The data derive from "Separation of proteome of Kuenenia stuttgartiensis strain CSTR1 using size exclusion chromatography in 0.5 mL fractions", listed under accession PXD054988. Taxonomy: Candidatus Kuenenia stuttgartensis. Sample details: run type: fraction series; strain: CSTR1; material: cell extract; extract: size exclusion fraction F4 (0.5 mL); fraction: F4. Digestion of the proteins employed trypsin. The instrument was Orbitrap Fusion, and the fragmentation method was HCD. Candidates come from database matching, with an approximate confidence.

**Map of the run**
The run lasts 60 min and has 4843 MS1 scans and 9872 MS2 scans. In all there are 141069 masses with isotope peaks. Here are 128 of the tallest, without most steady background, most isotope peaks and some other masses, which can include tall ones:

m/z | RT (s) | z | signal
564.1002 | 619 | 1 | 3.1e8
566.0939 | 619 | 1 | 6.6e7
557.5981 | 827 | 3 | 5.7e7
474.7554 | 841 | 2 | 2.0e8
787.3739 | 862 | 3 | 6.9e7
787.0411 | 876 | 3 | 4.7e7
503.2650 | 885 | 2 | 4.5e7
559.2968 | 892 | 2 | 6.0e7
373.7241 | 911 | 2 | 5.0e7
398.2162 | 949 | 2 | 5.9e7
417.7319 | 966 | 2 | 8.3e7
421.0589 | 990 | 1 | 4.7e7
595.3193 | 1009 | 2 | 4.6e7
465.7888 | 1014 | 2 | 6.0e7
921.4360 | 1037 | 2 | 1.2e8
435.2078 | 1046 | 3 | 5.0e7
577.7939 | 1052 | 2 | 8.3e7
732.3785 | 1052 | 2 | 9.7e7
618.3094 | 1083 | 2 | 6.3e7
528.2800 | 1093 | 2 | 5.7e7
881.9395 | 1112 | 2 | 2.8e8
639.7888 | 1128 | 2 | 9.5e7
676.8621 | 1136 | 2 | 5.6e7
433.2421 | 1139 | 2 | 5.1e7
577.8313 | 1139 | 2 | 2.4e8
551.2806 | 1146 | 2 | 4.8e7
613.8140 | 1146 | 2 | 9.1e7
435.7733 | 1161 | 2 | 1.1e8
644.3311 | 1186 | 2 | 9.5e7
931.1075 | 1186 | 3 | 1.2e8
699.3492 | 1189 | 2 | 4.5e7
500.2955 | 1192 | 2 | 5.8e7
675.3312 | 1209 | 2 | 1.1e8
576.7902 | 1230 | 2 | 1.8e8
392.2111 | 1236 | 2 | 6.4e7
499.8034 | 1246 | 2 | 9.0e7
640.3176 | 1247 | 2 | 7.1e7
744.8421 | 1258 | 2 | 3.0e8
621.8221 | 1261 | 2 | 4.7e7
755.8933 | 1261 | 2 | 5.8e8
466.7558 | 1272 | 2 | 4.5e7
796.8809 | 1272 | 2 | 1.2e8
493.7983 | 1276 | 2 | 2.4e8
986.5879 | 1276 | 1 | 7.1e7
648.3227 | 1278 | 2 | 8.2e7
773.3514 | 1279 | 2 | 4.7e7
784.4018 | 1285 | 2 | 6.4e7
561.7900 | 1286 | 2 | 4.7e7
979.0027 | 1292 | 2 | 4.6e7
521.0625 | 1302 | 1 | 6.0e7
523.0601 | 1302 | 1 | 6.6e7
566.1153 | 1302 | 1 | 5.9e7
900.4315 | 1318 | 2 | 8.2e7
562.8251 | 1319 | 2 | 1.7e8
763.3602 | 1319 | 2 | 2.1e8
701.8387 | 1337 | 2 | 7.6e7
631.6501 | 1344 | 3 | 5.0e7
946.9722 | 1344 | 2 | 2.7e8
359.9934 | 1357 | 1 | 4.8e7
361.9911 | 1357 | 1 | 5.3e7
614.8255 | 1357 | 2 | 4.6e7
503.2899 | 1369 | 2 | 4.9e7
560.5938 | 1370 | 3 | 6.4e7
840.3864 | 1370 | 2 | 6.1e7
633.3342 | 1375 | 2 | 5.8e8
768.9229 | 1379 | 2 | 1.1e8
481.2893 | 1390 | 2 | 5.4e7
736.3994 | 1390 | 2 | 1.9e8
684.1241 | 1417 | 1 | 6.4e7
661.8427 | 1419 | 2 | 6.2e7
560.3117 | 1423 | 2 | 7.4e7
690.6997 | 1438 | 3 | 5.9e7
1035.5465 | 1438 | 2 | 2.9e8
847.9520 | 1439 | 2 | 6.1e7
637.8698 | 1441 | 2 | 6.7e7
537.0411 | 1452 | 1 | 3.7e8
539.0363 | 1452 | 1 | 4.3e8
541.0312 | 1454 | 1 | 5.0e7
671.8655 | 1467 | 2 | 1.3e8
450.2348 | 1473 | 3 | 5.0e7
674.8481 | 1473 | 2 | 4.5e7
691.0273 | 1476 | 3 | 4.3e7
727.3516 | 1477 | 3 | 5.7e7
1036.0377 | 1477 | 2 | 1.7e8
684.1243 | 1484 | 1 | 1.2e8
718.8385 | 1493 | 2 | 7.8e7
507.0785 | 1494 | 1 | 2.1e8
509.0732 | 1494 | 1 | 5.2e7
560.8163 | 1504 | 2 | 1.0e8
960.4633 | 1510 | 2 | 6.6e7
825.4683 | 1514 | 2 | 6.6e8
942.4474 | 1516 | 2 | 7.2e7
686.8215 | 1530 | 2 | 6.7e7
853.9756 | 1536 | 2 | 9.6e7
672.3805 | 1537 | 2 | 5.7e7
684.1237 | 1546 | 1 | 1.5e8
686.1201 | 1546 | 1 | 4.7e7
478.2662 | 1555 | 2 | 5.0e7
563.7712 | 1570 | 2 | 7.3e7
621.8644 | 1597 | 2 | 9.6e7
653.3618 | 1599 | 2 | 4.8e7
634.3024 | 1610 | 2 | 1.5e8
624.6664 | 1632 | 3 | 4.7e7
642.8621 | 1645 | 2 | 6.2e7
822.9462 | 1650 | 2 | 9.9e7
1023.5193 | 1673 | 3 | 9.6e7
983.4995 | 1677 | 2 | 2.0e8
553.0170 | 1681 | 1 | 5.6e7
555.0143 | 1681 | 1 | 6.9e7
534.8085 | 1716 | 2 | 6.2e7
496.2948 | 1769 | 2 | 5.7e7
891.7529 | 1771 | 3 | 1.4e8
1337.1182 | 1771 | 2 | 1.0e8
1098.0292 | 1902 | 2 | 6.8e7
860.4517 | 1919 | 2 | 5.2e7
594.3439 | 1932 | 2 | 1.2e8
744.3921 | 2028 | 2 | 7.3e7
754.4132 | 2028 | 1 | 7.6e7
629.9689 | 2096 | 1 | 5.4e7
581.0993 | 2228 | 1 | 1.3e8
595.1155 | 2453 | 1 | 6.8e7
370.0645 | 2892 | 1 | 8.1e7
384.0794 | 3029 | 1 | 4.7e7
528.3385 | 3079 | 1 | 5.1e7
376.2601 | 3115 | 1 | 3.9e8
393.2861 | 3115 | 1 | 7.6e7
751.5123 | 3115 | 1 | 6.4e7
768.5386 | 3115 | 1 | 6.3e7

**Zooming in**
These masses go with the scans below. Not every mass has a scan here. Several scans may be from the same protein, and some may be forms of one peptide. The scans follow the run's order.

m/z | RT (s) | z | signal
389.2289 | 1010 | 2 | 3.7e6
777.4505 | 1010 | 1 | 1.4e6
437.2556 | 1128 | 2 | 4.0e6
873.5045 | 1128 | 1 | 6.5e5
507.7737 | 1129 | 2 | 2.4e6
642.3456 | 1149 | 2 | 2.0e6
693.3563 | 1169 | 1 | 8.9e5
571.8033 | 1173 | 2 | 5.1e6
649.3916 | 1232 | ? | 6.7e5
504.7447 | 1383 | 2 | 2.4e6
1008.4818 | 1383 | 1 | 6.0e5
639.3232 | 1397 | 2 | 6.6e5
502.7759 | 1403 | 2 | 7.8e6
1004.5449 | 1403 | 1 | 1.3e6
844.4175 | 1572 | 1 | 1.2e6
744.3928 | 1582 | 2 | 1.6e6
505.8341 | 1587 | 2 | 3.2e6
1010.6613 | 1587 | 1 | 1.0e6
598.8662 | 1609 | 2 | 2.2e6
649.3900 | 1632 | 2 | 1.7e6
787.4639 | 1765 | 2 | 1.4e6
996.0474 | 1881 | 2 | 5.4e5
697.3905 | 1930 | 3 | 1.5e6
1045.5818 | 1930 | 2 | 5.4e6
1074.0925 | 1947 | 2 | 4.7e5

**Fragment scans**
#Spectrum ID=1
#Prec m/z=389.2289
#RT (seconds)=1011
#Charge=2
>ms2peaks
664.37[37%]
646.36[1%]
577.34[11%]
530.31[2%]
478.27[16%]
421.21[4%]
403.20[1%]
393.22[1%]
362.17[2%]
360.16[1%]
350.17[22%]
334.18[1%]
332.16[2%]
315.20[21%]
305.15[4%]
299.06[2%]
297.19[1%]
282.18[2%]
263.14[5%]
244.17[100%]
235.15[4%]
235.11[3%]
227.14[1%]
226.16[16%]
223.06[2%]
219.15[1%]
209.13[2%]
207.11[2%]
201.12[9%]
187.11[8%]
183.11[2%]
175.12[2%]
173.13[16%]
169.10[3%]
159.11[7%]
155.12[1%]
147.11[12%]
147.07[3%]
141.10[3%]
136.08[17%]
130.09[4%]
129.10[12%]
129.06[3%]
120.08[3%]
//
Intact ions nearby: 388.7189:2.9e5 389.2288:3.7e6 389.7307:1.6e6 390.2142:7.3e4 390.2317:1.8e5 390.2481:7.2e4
Peak labels: 129.10 y1-H2O, 130.09 y1-NH3, 136.08 imm Y, 141.10 int AP-CO, 147.11 y1, 159.11 int SV-CO, 169.10 int AP, 173.13 a2, 183.11 b2-H2O, 187.11 int SV, 201.12 b2, 207.11 int YA-CO, 226.16 y2-H2O, 227.14 y2-NH3, 235.11 int YA, 235.15 int VY-CO, 244.17 y2, 263.14 int VY, 282.18 b3-H2O, 297.19 y3-H2O, 315.20 y3, 332.16 int YAP, 334.18 int VYA, 350.17 int SVY, 421.21 int SVYA, 478.27 y4, 577.34 y5, 646.36 y6-H2O, 664.37 y6
Best candidate: ISVYAPK
Match confidence: 99%
Protein: Polyribonucleotide nucleotidyltransferase (pnp, A0A6G7GXC4, Kuenenia stuttgartiensis)

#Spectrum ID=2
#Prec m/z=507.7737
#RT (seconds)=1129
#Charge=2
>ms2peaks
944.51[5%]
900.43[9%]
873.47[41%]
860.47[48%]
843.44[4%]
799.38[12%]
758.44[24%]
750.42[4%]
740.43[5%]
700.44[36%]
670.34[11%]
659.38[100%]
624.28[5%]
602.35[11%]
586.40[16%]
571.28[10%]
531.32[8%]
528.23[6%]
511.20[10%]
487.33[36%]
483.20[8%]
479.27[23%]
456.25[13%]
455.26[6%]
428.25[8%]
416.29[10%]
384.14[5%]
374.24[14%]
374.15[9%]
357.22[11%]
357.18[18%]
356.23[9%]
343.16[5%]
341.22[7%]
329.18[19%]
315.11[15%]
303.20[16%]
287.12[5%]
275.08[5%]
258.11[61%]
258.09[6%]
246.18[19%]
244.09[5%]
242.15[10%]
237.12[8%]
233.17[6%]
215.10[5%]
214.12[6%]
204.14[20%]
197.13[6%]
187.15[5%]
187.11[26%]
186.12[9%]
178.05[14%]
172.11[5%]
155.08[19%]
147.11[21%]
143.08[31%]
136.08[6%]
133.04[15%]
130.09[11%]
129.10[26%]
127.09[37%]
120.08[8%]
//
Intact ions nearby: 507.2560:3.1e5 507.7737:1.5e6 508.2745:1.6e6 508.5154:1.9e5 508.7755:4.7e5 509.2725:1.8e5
Peak labels: 127.09 a2, 129.10 y1-H2O, 130.09 y1-NH3, 133.04 imm C(cam), 147.11 y1, 155.08 b2, 246.18 y2, 287.12 a3, 315.11 b3, 341.22 int VLQ, 356.23 y3-H2O, 357.22 y3-NH3, 374.15 int C(+57.02)NV, 374.24 y3, 455.26 int NVLQ, 479.27 y8++, 487.33 y4, 511.20 b5-NH3, 528.23 b5, 586.40 y5, 624.28 b6-NH3, 700.44 y6, 843.44 y7-NH3, 860.47 y7
Best candidate: GPC(+57.02)NVLQVK
Match confidence: 99%
Protein: Large ribosomal subunit protein uL3 (rplC, A0A2C9CKH7, Kuenenia stuttgartiensis)

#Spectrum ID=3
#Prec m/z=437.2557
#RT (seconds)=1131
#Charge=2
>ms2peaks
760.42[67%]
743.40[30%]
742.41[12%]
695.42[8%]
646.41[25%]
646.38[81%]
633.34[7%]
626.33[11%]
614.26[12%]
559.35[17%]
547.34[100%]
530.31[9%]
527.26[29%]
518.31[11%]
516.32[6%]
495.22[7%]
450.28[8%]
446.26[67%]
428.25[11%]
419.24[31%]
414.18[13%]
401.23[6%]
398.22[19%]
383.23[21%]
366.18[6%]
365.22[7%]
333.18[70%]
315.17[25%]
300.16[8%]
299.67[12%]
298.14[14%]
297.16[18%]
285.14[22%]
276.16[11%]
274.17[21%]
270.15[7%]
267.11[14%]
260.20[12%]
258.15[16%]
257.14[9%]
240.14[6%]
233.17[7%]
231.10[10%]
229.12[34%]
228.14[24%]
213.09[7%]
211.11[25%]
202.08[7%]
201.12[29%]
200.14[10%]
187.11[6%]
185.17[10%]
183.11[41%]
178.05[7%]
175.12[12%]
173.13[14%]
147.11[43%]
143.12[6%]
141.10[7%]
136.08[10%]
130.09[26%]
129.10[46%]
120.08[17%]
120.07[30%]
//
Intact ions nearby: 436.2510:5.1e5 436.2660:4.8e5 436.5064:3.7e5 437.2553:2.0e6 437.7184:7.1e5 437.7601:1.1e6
Peak labels: 129.10 y1-H2O, 130.09 y1-NH3, 147.11 y1, 173.13 int SL-CO, 183.11 int SL-H2O, 200.14 a2, 201.12 int SL, 202.08 int NS, 211.11 b2-NH3, 228.14 b2, 258.15 y2-H2O, 276.16 y2, 297.16 b3-H2O, 298.14 b3-NH3, 300.16 int LGE, 315.17 b3, 333.18 y3, 428.25 b4, 446.26 y4, 559.35 y5, 646.38 y6, 742.41 y7-H2O, 743.40 y7-NH3, 760.42 y7
Best candidate: LNSLLGEK
Match confidence: 99%
Protein: Large ribosomal subunit protein uL3 (rplC, A0A2C9CKH7, Kuenenia stuttgartiensis)

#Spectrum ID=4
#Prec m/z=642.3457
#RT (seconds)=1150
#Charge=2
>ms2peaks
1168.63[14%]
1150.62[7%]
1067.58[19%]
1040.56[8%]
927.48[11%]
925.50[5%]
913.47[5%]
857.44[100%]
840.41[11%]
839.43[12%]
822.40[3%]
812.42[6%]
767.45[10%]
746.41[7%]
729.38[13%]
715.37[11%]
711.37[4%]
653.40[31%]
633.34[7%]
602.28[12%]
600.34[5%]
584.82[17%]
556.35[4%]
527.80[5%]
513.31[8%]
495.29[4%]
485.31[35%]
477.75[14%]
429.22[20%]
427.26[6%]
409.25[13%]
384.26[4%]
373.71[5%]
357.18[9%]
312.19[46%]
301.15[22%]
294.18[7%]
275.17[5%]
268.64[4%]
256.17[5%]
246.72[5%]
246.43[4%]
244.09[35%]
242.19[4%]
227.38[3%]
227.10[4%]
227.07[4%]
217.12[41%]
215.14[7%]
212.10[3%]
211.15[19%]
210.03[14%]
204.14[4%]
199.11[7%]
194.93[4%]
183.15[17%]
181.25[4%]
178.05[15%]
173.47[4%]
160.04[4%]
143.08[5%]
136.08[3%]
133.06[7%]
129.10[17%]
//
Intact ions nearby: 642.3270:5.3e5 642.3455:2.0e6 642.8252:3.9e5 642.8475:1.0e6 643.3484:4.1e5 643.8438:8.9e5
Peak labels: 143.08 b2, 183.15 int PL-CO, 199.11 y2-H2O, 211.15 int PL, 215.14 int LT, 217.12 y2, 242.19 int LK, 256.17 b3, 312.19 y3-H2O, 384.26 b4, 409.25 y4-H2O, 427.26 y4, 429.22 b8++, 477.75 b9++, 485.31 a5, 495.29 b5-H2O, 513.31 b5, 584.82 b11++, 600.34 b6, 633.34 p-H2O++, 711.37 b7-H2O, 729.38 b7, 839.43 b8-H2O, 840.41 b8-NH3, 857.44 b8, 1067.58 b10, 1150.62 b11-H2O, 1168.63 b11
Best candidate: AALKESEQPLTP
Match confidence: 99%
Protein: Polyribonucleotide nucleotidyltransferase (pnp, A0A6G7GXC4, Kuenenia stuttgartiensis)

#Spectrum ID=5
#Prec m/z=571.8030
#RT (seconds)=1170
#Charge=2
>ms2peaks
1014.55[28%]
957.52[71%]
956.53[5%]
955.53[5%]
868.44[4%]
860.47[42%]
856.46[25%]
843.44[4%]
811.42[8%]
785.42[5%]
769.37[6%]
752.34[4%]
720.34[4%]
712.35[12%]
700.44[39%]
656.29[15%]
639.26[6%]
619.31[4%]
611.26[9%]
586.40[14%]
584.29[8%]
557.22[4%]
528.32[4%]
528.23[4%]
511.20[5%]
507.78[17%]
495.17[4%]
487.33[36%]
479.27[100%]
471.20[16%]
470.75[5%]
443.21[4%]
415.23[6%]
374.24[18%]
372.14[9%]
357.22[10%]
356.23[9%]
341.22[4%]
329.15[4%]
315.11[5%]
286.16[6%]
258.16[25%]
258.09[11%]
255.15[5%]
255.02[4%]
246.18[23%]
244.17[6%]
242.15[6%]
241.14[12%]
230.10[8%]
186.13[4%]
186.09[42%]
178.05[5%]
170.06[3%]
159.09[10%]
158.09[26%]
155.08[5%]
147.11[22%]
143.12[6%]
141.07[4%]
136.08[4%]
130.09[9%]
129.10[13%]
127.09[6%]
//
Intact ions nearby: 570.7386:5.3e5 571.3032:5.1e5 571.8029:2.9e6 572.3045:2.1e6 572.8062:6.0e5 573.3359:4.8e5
Compared with scan 2, the neutral mass is about 128.06 Da heavier. The peaks in common include scan 2's y1, y2, y3, y4, y5, y6, y7 and y8++. Moved by the same mass: that scan's b5 to 656.29 (b6 here).
Peak labels: 127.09 int GP-CO, 129.10 y1-H2O, 130.09 y1-NH3, 147.11 y1, 155.08 int GP, 158.09 a2, 186.09 b2, 230.10 int PC(+57.02)-CO, 242.15 int LQ, 246.18 y2, 255.15 a3, 258.09 int PC(+57.02), 315.11 int GPC(+57.02), 341.22 int VLQ, 356.23 y3-H2O, 357.22 y3-NH3, 372.14 int PC(+57.02)N, 374.24 y3, 470.75 y8-NH3++, 471.20 int PC(+57.02)NV, 479.27 y8++, 487.33 y4, 507.78 y9++, 557.22 b5, 584.29 int PC(+57.02)NVL, 586.40 y5, 639.26 b6-NH3, 656.29 b6, 700.44 y6, 712.35 int PC(+57.02)NVLQ, 752.34 b7-NH3, 769.37 b7, 843.44 y7-NH3, 860.47 y7, 957.52 y8, 1014.55 y9
Best candidate: (+57.02)-AGPC(+57.02)NVLQVK
Match confidence: 85%
Protein: Large ribosomal subunit protein uL3 (rplC, A0A2C9CKH7, Kuenenia stuttgartiensis)

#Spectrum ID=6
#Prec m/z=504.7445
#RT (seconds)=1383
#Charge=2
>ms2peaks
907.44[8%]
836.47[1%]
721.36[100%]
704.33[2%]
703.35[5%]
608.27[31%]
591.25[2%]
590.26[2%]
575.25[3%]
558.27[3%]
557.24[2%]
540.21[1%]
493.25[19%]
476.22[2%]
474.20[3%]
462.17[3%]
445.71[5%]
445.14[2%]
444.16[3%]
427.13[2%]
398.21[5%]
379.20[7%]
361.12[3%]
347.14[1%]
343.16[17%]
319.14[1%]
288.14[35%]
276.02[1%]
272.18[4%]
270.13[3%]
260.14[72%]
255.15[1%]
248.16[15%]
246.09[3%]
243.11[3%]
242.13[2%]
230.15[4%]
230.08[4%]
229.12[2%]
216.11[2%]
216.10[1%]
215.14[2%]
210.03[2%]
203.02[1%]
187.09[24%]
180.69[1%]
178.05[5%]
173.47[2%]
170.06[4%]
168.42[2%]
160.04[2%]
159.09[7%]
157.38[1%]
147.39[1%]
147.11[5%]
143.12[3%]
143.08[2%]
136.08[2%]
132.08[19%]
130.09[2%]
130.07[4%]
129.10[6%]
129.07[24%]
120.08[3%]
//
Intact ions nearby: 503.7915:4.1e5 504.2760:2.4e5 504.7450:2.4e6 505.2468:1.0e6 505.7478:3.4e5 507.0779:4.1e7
Peak labels: 129.10 y1-H2O, 130.09 y1-NH3, 147.11 y1, 159.09 imm W, 229.12 int ID, 230.08 int DN, 230.15 y2-H2O, 246.09 int NM, 248.16 y2, 260.14 a2, 270.13 b2-H2O, 288.14 b2, 343.16 int IDN, 347.14 int NMT, 361.12 int DNM, 379.20 y3, 445.71 y7-NH3++, 462.17 int DNMT, 474.20 int IDNM, 476.22 y4-NH3, 493.25 y4, 590.26 y5-H2O, 591.25 y5-NH3, 608.27 y5, 703.35 y6-H2O, 704.33 y6-NH3, 721.36 y6, 907.44 y7
Best candidate: TWIDNMTK
Match confidence: 99%
Protein: Polyribonucleotide nucleotidyltransferase (pnp, A0A6G7GXC4, Kuenenia stuttgartiensis)

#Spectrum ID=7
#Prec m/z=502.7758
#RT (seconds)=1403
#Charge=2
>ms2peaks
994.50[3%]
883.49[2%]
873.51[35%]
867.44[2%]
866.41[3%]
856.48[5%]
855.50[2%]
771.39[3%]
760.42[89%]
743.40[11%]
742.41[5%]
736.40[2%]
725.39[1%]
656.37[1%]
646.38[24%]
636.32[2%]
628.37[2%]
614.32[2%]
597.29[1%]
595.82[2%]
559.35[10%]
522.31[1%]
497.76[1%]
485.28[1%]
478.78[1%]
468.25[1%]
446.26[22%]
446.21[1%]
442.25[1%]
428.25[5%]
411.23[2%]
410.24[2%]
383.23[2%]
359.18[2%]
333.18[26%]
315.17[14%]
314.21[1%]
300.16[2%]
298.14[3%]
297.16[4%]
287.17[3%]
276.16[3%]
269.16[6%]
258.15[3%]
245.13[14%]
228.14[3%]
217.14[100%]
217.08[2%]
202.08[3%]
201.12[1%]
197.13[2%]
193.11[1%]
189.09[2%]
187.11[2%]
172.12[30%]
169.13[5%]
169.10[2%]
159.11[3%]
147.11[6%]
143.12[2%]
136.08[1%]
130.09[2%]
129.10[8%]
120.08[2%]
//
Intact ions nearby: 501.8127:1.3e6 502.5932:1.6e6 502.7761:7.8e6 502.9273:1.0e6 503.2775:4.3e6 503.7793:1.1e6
Against scan 3, this peptide measures about 131.04 Da heavier. Recurring here: that scan's y1, y2, y3, y4, y5, y6 and y7. Moved by the same mass: that scan's b2 to 359.18 (b3 here), b3 to 446.21 (b4 here).
Peak labels: 129.10 y1-H2O, 130.09 y1-NH3, 147.11 y1, 201.12 int SL, 202.08 int NS, 217.14 a2, 228.14 int LN, 245.13 b2, 258.15 y2-H2O, 276.16 y2, 300.16 int LGE, 314.21 int SLL, 315.17 y3-H2O, 333.18 y3, 359.18 b3, 428.25 y4-H2O, 446.21 b4, 446.26 y4, 559.35 y5, 628.37 y6-H2O, 646.38 y6, 742.41 y7-H2O, 743.40 y7-NH3, 760.42 y7, 855.50 y8-H2O, 856.48 y8-NH3, 873.51 y8
Best candidate: MLNSLLGEK
Match confidence: 99%
Protein: Large ribosomal subunit protein uL3 (rplC, A0A2C9CKH7, Kuenenia stuttgartiensis)

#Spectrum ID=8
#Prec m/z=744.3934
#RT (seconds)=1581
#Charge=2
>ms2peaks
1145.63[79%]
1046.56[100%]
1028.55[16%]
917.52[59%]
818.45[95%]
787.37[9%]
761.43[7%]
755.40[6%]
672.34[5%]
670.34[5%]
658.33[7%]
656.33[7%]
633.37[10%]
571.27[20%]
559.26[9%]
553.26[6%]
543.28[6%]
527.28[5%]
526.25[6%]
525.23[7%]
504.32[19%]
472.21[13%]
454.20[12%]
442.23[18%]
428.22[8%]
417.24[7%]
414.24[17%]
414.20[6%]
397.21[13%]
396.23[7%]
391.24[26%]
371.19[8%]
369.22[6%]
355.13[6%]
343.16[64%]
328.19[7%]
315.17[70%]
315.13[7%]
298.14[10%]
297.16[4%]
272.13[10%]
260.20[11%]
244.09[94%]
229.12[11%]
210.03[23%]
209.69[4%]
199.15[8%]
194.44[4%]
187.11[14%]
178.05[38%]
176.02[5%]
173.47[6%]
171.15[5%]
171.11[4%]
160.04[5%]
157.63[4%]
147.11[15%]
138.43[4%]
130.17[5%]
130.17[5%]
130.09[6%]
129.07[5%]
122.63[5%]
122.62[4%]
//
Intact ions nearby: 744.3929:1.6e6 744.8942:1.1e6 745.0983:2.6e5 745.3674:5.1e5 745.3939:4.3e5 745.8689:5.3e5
Peak labels: 129.07 b2, 130.09 y1-NH3, 147.11 y1, 171.15 int VV-CO, 199.15 int VV, 229.12 int VE, 244.09 b3, 260.20 y2, 272.13 int GDV, 315.13 int GQE, 315.17 a4, 328.19 int VVE, 343.16 b4, 371.19 int QEI, 391.24 y3, 414.20 int EVGQ, 414.24 a5, 428.22 int GQEI, 442.23 b5, 504.32 y4, 543.28 a6, 553.26 b6-H2O, 571.27 b6, 633.37 y5, 670.34 b7, 761.43 y6, 818.45 y7, 917.52 y8, 1028.55 y9-H2O, 1046.56 y9, 1145.63 y10
Best candidate: AGDVVEVGQEIMIK
Match confidence: 99%
Protein: Polyribonucleotide nucleotidyltransferase (pnp, A0A6G7GXC4, Kuenenia stuttgartiensis)

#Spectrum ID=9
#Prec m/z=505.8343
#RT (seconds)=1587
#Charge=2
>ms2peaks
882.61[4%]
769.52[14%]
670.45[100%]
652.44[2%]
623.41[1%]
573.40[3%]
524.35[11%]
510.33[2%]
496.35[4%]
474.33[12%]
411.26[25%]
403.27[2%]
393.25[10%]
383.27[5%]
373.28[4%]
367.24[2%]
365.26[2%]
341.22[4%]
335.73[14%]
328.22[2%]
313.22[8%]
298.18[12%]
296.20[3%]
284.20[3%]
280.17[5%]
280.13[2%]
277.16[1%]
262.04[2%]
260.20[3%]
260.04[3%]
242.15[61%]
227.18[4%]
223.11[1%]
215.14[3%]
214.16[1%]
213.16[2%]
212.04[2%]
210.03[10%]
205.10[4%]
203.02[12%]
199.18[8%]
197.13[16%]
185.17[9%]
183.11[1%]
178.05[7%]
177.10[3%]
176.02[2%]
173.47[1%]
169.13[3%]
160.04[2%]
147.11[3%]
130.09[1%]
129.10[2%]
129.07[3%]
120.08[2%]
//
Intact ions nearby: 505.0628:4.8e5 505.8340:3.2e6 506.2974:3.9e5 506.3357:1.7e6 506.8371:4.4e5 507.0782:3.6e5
Peak labels: 129.07 b2, 129.10 y1-H2O, 130.09 y1-NH3, 147.11 y1, 169.13 int VP-CO, 185.17 int LV-CO, 197.13 int VP, 199.18 int LI-CO, 213.16 int LV, 214.16 a3, 215.14 int TL, 227.18 int LI, 242.15 b3, 260.20 y2, 280.17 int PVT-H2O, 284.20 int ALV, 296.20 int VPV, 298.18 int PVT, 313.22 a4, 328.22 int TLI, 335.73 y6++, 341.22 b4, 373.28 y3, 411.26 int PVTL, 474.33 y4, 524.35 int PVTLI, 573.40 y5, 652.44 y6-H2O, 670.45 y6, 769.52 y7, 882.61 y8
Best candidate: GALVPVTLIK
Match confidence: 99%
Protein: Large ribosomal subunit protein uL3 (rplC, A0A2C9CKH7, Kuenenia stuttgartiensis)

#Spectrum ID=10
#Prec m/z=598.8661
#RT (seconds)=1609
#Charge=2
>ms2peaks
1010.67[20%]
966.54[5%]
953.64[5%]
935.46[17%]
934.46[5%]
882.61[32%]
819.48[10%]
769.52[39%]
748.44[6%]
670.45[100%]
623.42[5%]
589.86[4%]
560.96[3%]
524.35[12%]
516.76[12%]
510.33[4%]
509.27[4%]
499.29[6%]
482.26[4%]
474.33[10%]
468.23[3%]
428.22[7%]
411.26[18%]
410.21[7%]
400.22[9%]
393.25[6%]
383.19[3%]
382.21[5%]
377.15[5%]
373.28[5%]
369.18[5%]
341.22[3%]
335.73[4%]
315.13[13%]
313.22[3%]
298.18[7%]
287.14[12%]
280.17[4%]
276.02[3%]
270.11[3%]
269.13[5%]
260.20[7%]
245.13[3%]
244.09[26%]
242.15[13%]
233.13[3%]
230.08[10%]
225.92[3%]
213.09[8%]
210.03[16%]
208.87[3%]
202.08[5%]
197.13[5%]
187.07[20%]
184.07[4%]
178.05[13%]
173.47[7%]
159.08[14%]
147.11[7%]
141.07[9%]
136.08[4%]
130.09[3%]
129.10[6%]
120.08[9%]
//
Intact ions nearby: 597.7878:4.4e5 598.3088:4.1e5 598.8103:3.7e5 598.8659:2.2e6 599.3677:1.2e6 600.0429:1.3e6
Compared with scan 9, the neutral mass is about 186.06 Da heavier. Shared peaks include that scan's y1, y2, y3, y4, y6, y6++, y7 and y8. Shifted by that mass: that scan's b2 to 315.13 (b4 here), b3 to 428.22 (b5 here).
Peak labels: 129.10 y1-H2O, 130.09 y1-NH3, 147.11 y1, 159.08 a2, 187.07 b2, 197.13 int VP, 242.15 int GAL, 244.09 b3, 260.20 y2, 280.17 int PVT-H2O, 287.14 a4, 298.18 int PVT, 315.13 b4, 335.73 y6++, 341.22 int GALV, 373.28 y3, 400.22 a5, 410.21 b5-H2O, 411.26 int PVTL, 428.22 b5, 474.33 y4, 509.27 b6-H2O, 524.35 int PVTLI, 589.86 p-H2O++, 670.45 y6, 769.52 y7, 882.61 y8, 953.64 y9, 1010.67 y10
Best candidate: GEGALVPVTLIK
Match confidence: 99%
Protein: Large ribosomal subunit protein uL3 (rplC, A0A2C9CKH7, Kuenenia stuttgartiensis)

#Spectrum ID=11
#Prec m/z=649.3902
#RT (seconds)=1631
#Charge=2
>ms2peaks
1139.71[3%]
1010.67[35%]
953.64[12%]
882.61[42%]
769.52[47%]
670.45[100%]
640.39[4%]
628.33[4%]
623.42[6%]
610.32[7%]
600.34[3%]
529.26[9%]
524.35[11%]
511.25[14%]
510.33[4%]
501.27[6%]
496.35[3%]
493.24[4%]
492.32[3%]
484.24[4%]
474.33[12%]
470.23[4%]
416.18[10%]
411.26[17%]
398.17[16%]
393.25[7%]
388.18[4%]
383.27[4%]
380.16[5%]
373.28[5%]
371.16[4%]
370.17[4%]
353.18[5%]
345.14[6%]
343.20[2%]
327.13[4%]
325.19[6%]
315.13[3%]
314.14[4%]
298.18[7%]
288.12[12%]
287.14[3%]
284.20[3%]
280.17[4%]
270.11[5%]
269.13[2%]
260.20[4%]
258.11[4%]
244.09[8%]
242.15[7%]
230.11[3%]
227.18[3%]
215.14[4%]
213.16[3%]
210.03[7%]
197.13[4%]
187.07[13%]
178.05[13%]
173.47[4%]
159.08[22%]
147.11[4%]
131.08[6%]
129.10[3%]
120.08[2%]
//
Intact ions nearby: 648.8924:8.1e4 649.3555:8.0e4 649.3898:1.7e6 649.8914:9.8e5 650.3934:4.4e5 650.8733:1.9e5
Compared with scan 10, this peptide measures about 101.05 Da heavier. Recurring here: that scan's y2, y3, y4, y6, y7, y8, y9 and y10. Moved by the same mass: that scan's b2 to 288.12 (b3 here), b3 to 345.14 (b4 here), b4 to 416.18 (b5 here), b5 to 529.26 (b6 here).
Peak labels: 129.10 y1-H2O, 131.08 a2, 147.11 y1, 159.08 b2, 187.07 int GE, 197.13 int VP, 213.16 int LV, 215.14 int TL, 227.18 int LI, 242.15 int GAL, 244.09 int GEG, 258.11 int EGA, 260.20 y2, 270.11 b3-H2O, 280.17 int PVT-H2O, 284.20 int ALV, 288.12 b3, 298.18 int PVT, 315.13 int GEGA, 327.13 b4-H2O, 345.14 b4, 373.28 y3, 388.18 a5, 398.17 b5-H2O, 411.26 int PVTL, 416.18 b5, 474.33 y4, 501.27 a6, 511.25 b6-H2O, 524.35 int PVTLI, 529.26 b6, 600.34 a7, 610.32 b7-H2O, 628.33 b7, 640.39 p-H2O++, 670.45 y6, 769.52 y7, 882.61 y8, 953.64 y9, 1010.67 y10, 1139.71 y11
Best candidate: TGEGALVPVTLIK
Match confidence: 99%
Protein: Large ribosomal subunit protein uL3 (rplC, A0A2C9CKH7, Kuenenia stuttgartiensis)

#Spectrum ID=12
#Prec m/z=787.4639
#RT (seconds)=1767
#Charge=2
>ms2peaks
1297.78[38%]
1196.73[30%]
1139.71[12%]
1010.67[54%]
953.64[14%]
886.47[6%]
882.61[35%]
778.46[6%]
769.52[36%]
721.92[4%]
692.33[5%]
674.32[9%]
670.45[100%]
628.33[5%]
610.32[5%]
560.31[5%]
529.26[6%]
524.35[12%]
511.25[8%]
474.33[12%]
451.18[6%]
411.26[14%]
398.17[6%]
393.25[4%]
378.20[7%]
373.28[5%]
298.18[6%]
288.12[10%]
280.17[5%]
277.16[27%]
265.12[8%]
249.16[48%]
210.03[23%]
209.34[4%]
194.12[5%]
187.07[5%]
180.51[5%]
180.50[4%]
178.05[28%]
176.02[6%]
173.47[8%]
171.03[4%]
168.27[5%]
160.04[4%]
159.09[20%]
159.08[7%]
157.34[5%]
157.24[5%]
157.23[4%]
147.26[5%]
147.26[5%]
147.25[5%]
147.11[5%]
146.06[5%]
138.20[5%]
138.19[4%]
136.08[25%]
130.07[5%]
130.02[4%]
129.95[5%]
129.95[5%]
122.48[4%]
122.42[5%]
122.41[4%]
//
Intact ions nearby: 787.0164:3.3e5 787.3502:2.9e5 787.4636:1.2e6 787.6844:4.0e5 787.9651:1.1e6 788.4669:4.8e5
Compared with scan 11, this peptide measures about 276.15 Da heavier. Shared peaks include scan 11's y3, y4, y6, y7, y8, y9, y10 and y11. Shifted by that mass: scan 11's b5 to 692.33 (b7 here).
Peak labels: 136.08 imm Y, 147.11 y1, 159.08 int TG, 187.07 int GE, 249.16 a2, 265.12 int YT, 277.16 b2, 280.17 int PVT-H2O, 288.12 int TGE, 298.18 int PVT, 373.28 y3, 378.20 b3, 411.26 int PVTL, 451.18 int YTGE, 474.33 y4, 524.35 int PVTLI, 670.45 y6, 674.32 b7-H2O, 692.33 b7, 721.92 y14-H2O++, 769.52 y7, 778.46 p-H2O++, 882.61 y8, 886.47 b9-H2O, 953.64 y9, 1010.67 y10, 1139.71 y11, 1196.73 y12, 1297.78 y13
Best candidate: IYTGEGALVPVTLIK
Match confidence: 99%
Protein: Large ribosomal subunit protein uL3 (rplC, A0A2C9CKH7, Kuenenia stuttgartiensis)

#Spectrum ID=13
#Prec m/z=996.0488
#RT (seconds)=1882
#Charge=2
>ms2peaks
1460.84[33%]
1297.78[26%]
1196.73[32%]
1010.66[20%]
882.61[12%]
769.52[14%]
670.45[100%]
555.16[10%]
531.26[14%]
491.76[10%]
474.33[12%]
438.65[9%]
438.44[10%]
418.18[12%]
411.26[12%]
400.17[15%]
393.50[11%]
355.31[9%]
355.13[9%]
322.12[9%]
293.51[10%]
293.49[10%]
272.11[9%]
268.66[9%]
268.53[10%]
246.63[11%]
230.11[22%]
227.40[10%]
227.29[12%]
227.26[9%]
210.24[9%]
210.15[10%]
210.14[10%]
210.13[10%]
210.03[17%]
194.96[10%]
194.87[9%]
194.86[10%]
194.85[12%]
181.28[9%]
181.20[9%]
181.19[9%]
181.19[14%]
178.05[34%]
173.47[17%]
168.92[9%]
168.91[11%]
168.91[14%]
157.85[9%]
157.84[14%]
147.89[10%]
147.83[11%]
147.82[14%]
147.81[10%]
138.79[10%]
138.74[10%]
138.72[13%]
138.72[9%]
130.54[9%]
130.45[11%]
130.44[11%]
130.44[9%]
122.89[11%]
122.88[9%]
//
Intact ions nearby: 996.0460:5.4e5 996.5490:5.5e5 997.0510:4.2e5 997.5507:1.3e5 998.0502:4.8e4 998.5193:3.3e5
Compared with scan 12, the neutral mass is about 417.17 Da heavier. Recurring here: that scan's y4, y6, y7, y8, y10, y12 and y13.
Peak labels: 272.11 b3-H2O, 400.17 b4-H2O, 411.26 int PVTL, 418.18 b4, 474.33 y4, 531.26 b5, 670.45 y6, 769.52 y7, 882.61 y8, 1010.66 y10, 1196.73 y12, 1297.78 y13, 1460.84 y14
Best candidate: GMTQIYTGEGALVPVTLIK
Match confidence: 99%
Protein: Large ribosomal subunit protein uL3 (rplC, A0A2C9CKH7, Kuenenia stuttgartiensis)

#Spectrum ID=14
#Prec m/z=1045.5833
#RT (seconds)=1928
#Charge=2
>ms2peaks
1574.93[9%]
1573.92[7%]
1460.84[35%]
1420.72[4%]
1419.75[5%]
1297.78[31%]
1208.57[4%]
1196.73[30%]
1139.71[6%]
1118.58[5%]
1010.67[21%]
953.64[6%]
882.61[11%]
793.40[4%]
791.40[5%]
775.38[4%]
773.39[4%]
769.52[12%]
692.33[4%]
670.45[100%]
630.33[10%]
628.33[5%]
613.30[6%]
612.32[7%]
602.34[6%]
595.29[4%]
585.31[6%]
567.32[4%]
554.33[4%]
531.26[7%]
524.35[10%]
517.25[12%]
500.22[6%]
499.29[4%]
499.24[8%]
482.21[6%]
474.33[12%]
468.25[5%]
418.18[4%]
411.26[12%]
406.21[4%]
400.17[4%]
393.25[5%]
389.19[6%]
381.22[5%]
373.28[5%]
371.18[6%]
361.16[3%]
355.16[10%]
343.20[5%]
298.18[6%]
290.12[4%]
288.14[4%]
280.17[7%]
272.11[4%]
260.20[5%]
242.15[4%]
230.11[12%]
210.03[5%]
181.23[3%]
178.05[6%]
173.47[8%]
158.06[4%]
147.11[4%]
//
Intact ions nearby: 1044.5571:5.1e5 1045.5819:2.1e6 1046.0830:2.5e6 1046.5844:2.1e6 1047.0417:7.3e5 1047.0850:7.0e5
Against scan 13, the neutral mass is about 99.07 Da heavier. Shared peaks include that scan's y4, y6, y7, y8, y10, y12, y13 and y14. Shifted by that mass: scan 13's b4 to 517.25 (b5 here), b5 to 630.33 (b6 here).
Peak labels: 147.11 y1, 230.11 int TQ, 242.15 int QI, 260.20 y2, 272.11 int GMT-H2O, 280.17 int PVT-H2O, 288.14 b3, 290.12 int GMT, 298.18 int PVT, 343.20 int TQI, 361.16 int MTQ, 371.18 b4-H2O, 373.28 y3, 389.19 b4, 411.26 int PVTL, 418.18 int GMTQ, 474.33 y4, 499.24 b5-H2O, 500.22 b5-NH3, 517.25 b5, 524.35 int PVTLI, 602.34 a6, 612.32 b6-H2O, 613.30 b6-NH3, 630.33 b6, 670.45 y6, 769.52 y7, 775.38 b7-H2O, 793.40 b7, 882.61 y8, 953.64 y9, 1010.67 y10, 1139.71 y11, 1196.73 y12, 1208.57 b12, 1297.78 y13, 1420.72 b14, 1460.84 y14, 1573.92 y15, 1574.93 y15 M+1
Best candidate: VGMTQIYTGEGALVPVTLIK
Match confidence: 99%
Protein: Large ribosomal subunit protein uL3 (rplC, A0A2C9CKH7, Kuenenia stuttgartiensis)

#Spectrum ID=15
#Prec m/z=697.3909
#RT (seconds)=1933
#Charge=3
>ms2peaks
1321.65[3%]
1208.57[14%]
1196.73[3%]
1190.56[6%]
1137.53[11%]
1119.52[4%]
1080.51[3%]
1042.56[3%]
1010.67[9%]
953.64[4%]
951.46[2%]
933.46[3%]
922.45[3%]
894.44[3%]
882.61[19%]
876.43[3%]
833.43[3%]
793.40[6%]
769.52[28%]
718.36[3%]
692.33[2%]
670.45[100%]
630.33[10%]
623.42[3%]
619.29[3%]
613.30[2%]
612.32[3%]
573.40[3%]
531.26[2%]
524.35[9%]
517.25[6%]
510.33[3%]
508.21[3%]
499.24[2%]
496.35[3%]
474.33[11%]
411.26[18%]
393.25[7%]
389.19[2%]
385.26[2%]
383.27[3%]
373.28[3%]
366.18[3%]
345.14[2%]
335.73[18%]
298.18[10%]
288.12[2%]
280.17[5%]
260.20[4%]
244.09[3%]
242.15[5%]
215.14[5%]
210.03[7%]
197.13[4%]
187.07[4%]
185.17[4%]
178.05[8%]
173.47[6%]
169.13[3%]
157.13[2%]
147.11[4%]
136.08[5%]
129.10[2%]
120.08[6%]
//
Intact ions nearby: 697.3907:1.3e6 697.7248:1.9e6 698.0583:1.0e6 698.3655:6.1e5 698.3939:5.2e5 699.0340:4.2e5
The same neutral mass as scan 14, in a different charge state and at about the same time. The peaks in common include scan 14's y3, y4, y6, y7, y8, y9, y10 and y12.
Peak labels: 129.10 a2, 136.08 imm Y, 147.11 y1, 169.13 int VP-CO, 187.07 int GE, 197.13 int VP, 215.14 int TL, 242.15 int QI, 244.09 int GEG, 260.20 y2, 280.17 int PVT-H2O, 288.12 int TGE, 298.18 int PVT, 335.73 y6++, 345.14 int TGEG, 373.28 y3, 385.26 y7++, 389.19 b4, 411.26 int PVTL, 474.33 y4, 499.24 b5-H2O, 517.25 b5, 524.35 int PVTLI, 573.40 y5, 612.32 b6-H2O, 613.30 b6-NH3, 630.33 b6, 670.45 y6, 769.52 y7, 793.40 b7, 876.43 b8-H2O, 882.61 y8, 894.44 b8, 933.46 b9-H2O, 951.46 b9, 953.64 y9, 1010.67 y10, 1080.51 b10, 1119.52 b11-H2O, 1137.53 b11, 1190.56 b12-H2O, 1196.73 y12, 1208.57 b12, 1321.65 b13
Best candidate: VGMTQIYTGEGALVPVTLIK
Match confidence: 99%
Protein: Large ribosomal subunit protein uL3 (rplC, A0A2C9CKH7, Kuenenia stuttgartiensis)

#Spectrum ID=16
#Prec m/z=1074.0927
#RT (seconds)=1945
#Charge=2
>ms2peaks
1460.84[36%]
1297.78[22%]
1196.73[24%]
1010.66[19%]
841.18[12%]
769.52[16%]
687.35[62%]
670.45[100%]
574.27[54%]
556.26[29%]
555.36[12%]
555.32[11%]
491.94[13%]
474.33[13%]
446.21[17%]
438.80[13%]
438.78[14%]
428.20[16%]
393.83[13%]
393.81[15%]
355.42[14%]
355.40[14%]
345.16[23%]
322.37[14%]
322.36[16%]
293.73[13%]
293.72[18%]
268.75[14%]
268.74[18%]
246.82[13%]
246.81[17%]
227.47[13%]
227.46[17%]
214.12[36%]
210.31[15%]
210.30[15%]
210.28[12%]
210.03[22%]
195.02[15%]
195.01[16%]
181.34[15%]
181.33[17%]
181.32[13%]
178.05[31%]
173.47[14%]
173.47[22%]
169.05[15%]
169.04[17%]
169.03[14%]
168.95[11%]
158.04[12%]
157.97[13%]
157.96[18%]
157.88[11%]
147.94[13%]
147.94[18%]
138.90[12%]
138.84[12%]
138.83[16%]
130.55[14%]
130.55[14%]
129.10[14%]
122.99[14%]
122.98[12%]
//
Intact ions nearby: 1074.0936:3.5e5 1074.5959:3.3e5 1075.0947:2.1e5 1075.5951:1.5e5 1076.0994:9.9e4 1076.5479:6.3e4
Relative to scan 14, the neutral mass is about 57.02 Da heavier. The peaks in common include scan 14's y4, y6, y7, y10, y12, y13 and y14. Moved by the same mass: that scan's b3 to 345.16, b4 to 446.21, b5 to 574.27, b6 to 687.35.
Peak labels: 129.10 a1, 214.12 b2, 345.16 b3, 428.20 b4-H2O, 446.21 b4, 474.33 y4, 556.26 b5-H2O, 574.27 b5, 670.45 y6, 687.35 b6, 769.52 y7, 1010.66 y10, 1196.73 y12, 1297.78 y13, 1460.84 y14
Best candidate: (+57.02)-VGMTQIYTGEGALVPVTLIK
Match confidence: 75%
Protein: Large ribosomal subunit protein uL3 (rplC, A0A2C9CKH7, Kuenenia stuttgartiensis), if the peptide is right

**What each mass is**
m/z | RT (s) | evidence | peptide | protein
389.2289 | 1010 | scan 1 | ISVYAPK | pnp
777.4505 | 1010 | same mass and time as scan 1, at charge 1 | ISVYAPK | pnp
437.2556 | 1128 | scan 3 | LNSLLGEK | rplC
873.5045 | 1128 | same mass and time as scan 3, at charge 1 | LNSLLGEK | rplC
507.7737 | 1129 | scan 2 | GPC(+57.02)NVLQVK | rplC
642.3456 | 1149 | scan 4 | AALKESEQPLTP | pnp
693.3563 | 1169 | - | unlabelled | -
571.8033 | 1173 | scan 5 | (+57.02)-AGPC(+57.02)NVLQVK | rplC
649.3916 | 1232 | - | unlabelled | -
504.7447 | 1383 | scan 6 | TWIDNMTK | pnp
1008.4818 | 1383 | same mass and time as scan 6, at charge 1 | TWIDNMTK | pnp
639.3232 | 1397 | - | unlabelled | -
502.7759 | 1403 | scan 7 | MLNSLLGEK | rplC
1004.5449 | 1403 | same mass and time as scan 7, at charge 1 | MLNSLLGEK | rplC
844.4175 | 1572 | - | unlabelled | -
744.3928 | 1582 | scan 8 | AGDVVEVGQEIMIK | pnp
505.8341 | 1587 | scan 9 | GALVPVTLIK | rplC
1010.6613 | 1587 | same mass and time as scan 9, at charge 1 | GALVPVTLIK | rplC
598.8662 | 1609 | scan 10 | GEGALVPVTLIK | rplC
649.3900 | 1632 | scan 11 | TGEGALVPVTLIK | rplC
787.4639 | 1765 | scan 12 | IYTGEGALVPVTLIK | rplC
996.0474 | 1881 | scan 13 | GMTQIYTGEGALVPVTLIK | rplC
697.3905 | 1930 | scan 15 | VGMTQIYTGEGALVPVTLIK | rplC
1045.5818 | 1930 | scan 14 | VGMTQIYTGEGALVPVTLIK | rplC
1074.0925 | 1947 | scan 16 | (+57.02)-VGMTQIYTGEGALVPVTLIK (uncertain) | rplC, if the peptide is right

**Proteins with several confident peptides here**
- Scans 1, 4, 6 and 8: 4 peptides of Polyribonucleotide nucleotidyltransferase (pnp, A0A6G7GXC4, Kuenenia stuttgartiensis). These scans cover residues 549-555, 611-618, 663-676 and 692-703 of its 703 residues.
- Scans 2, 3, 5, 7, 9, 10, 11, 12, 13, 14 and 15: 10 peptides of Large ribosomal subunit protein uL3 (rplC, A0A2C9CKH7, Kuenenia stuttgartiensis). These scans cover residues 1-39 of its 207 residues. Scan 16 may belong here too.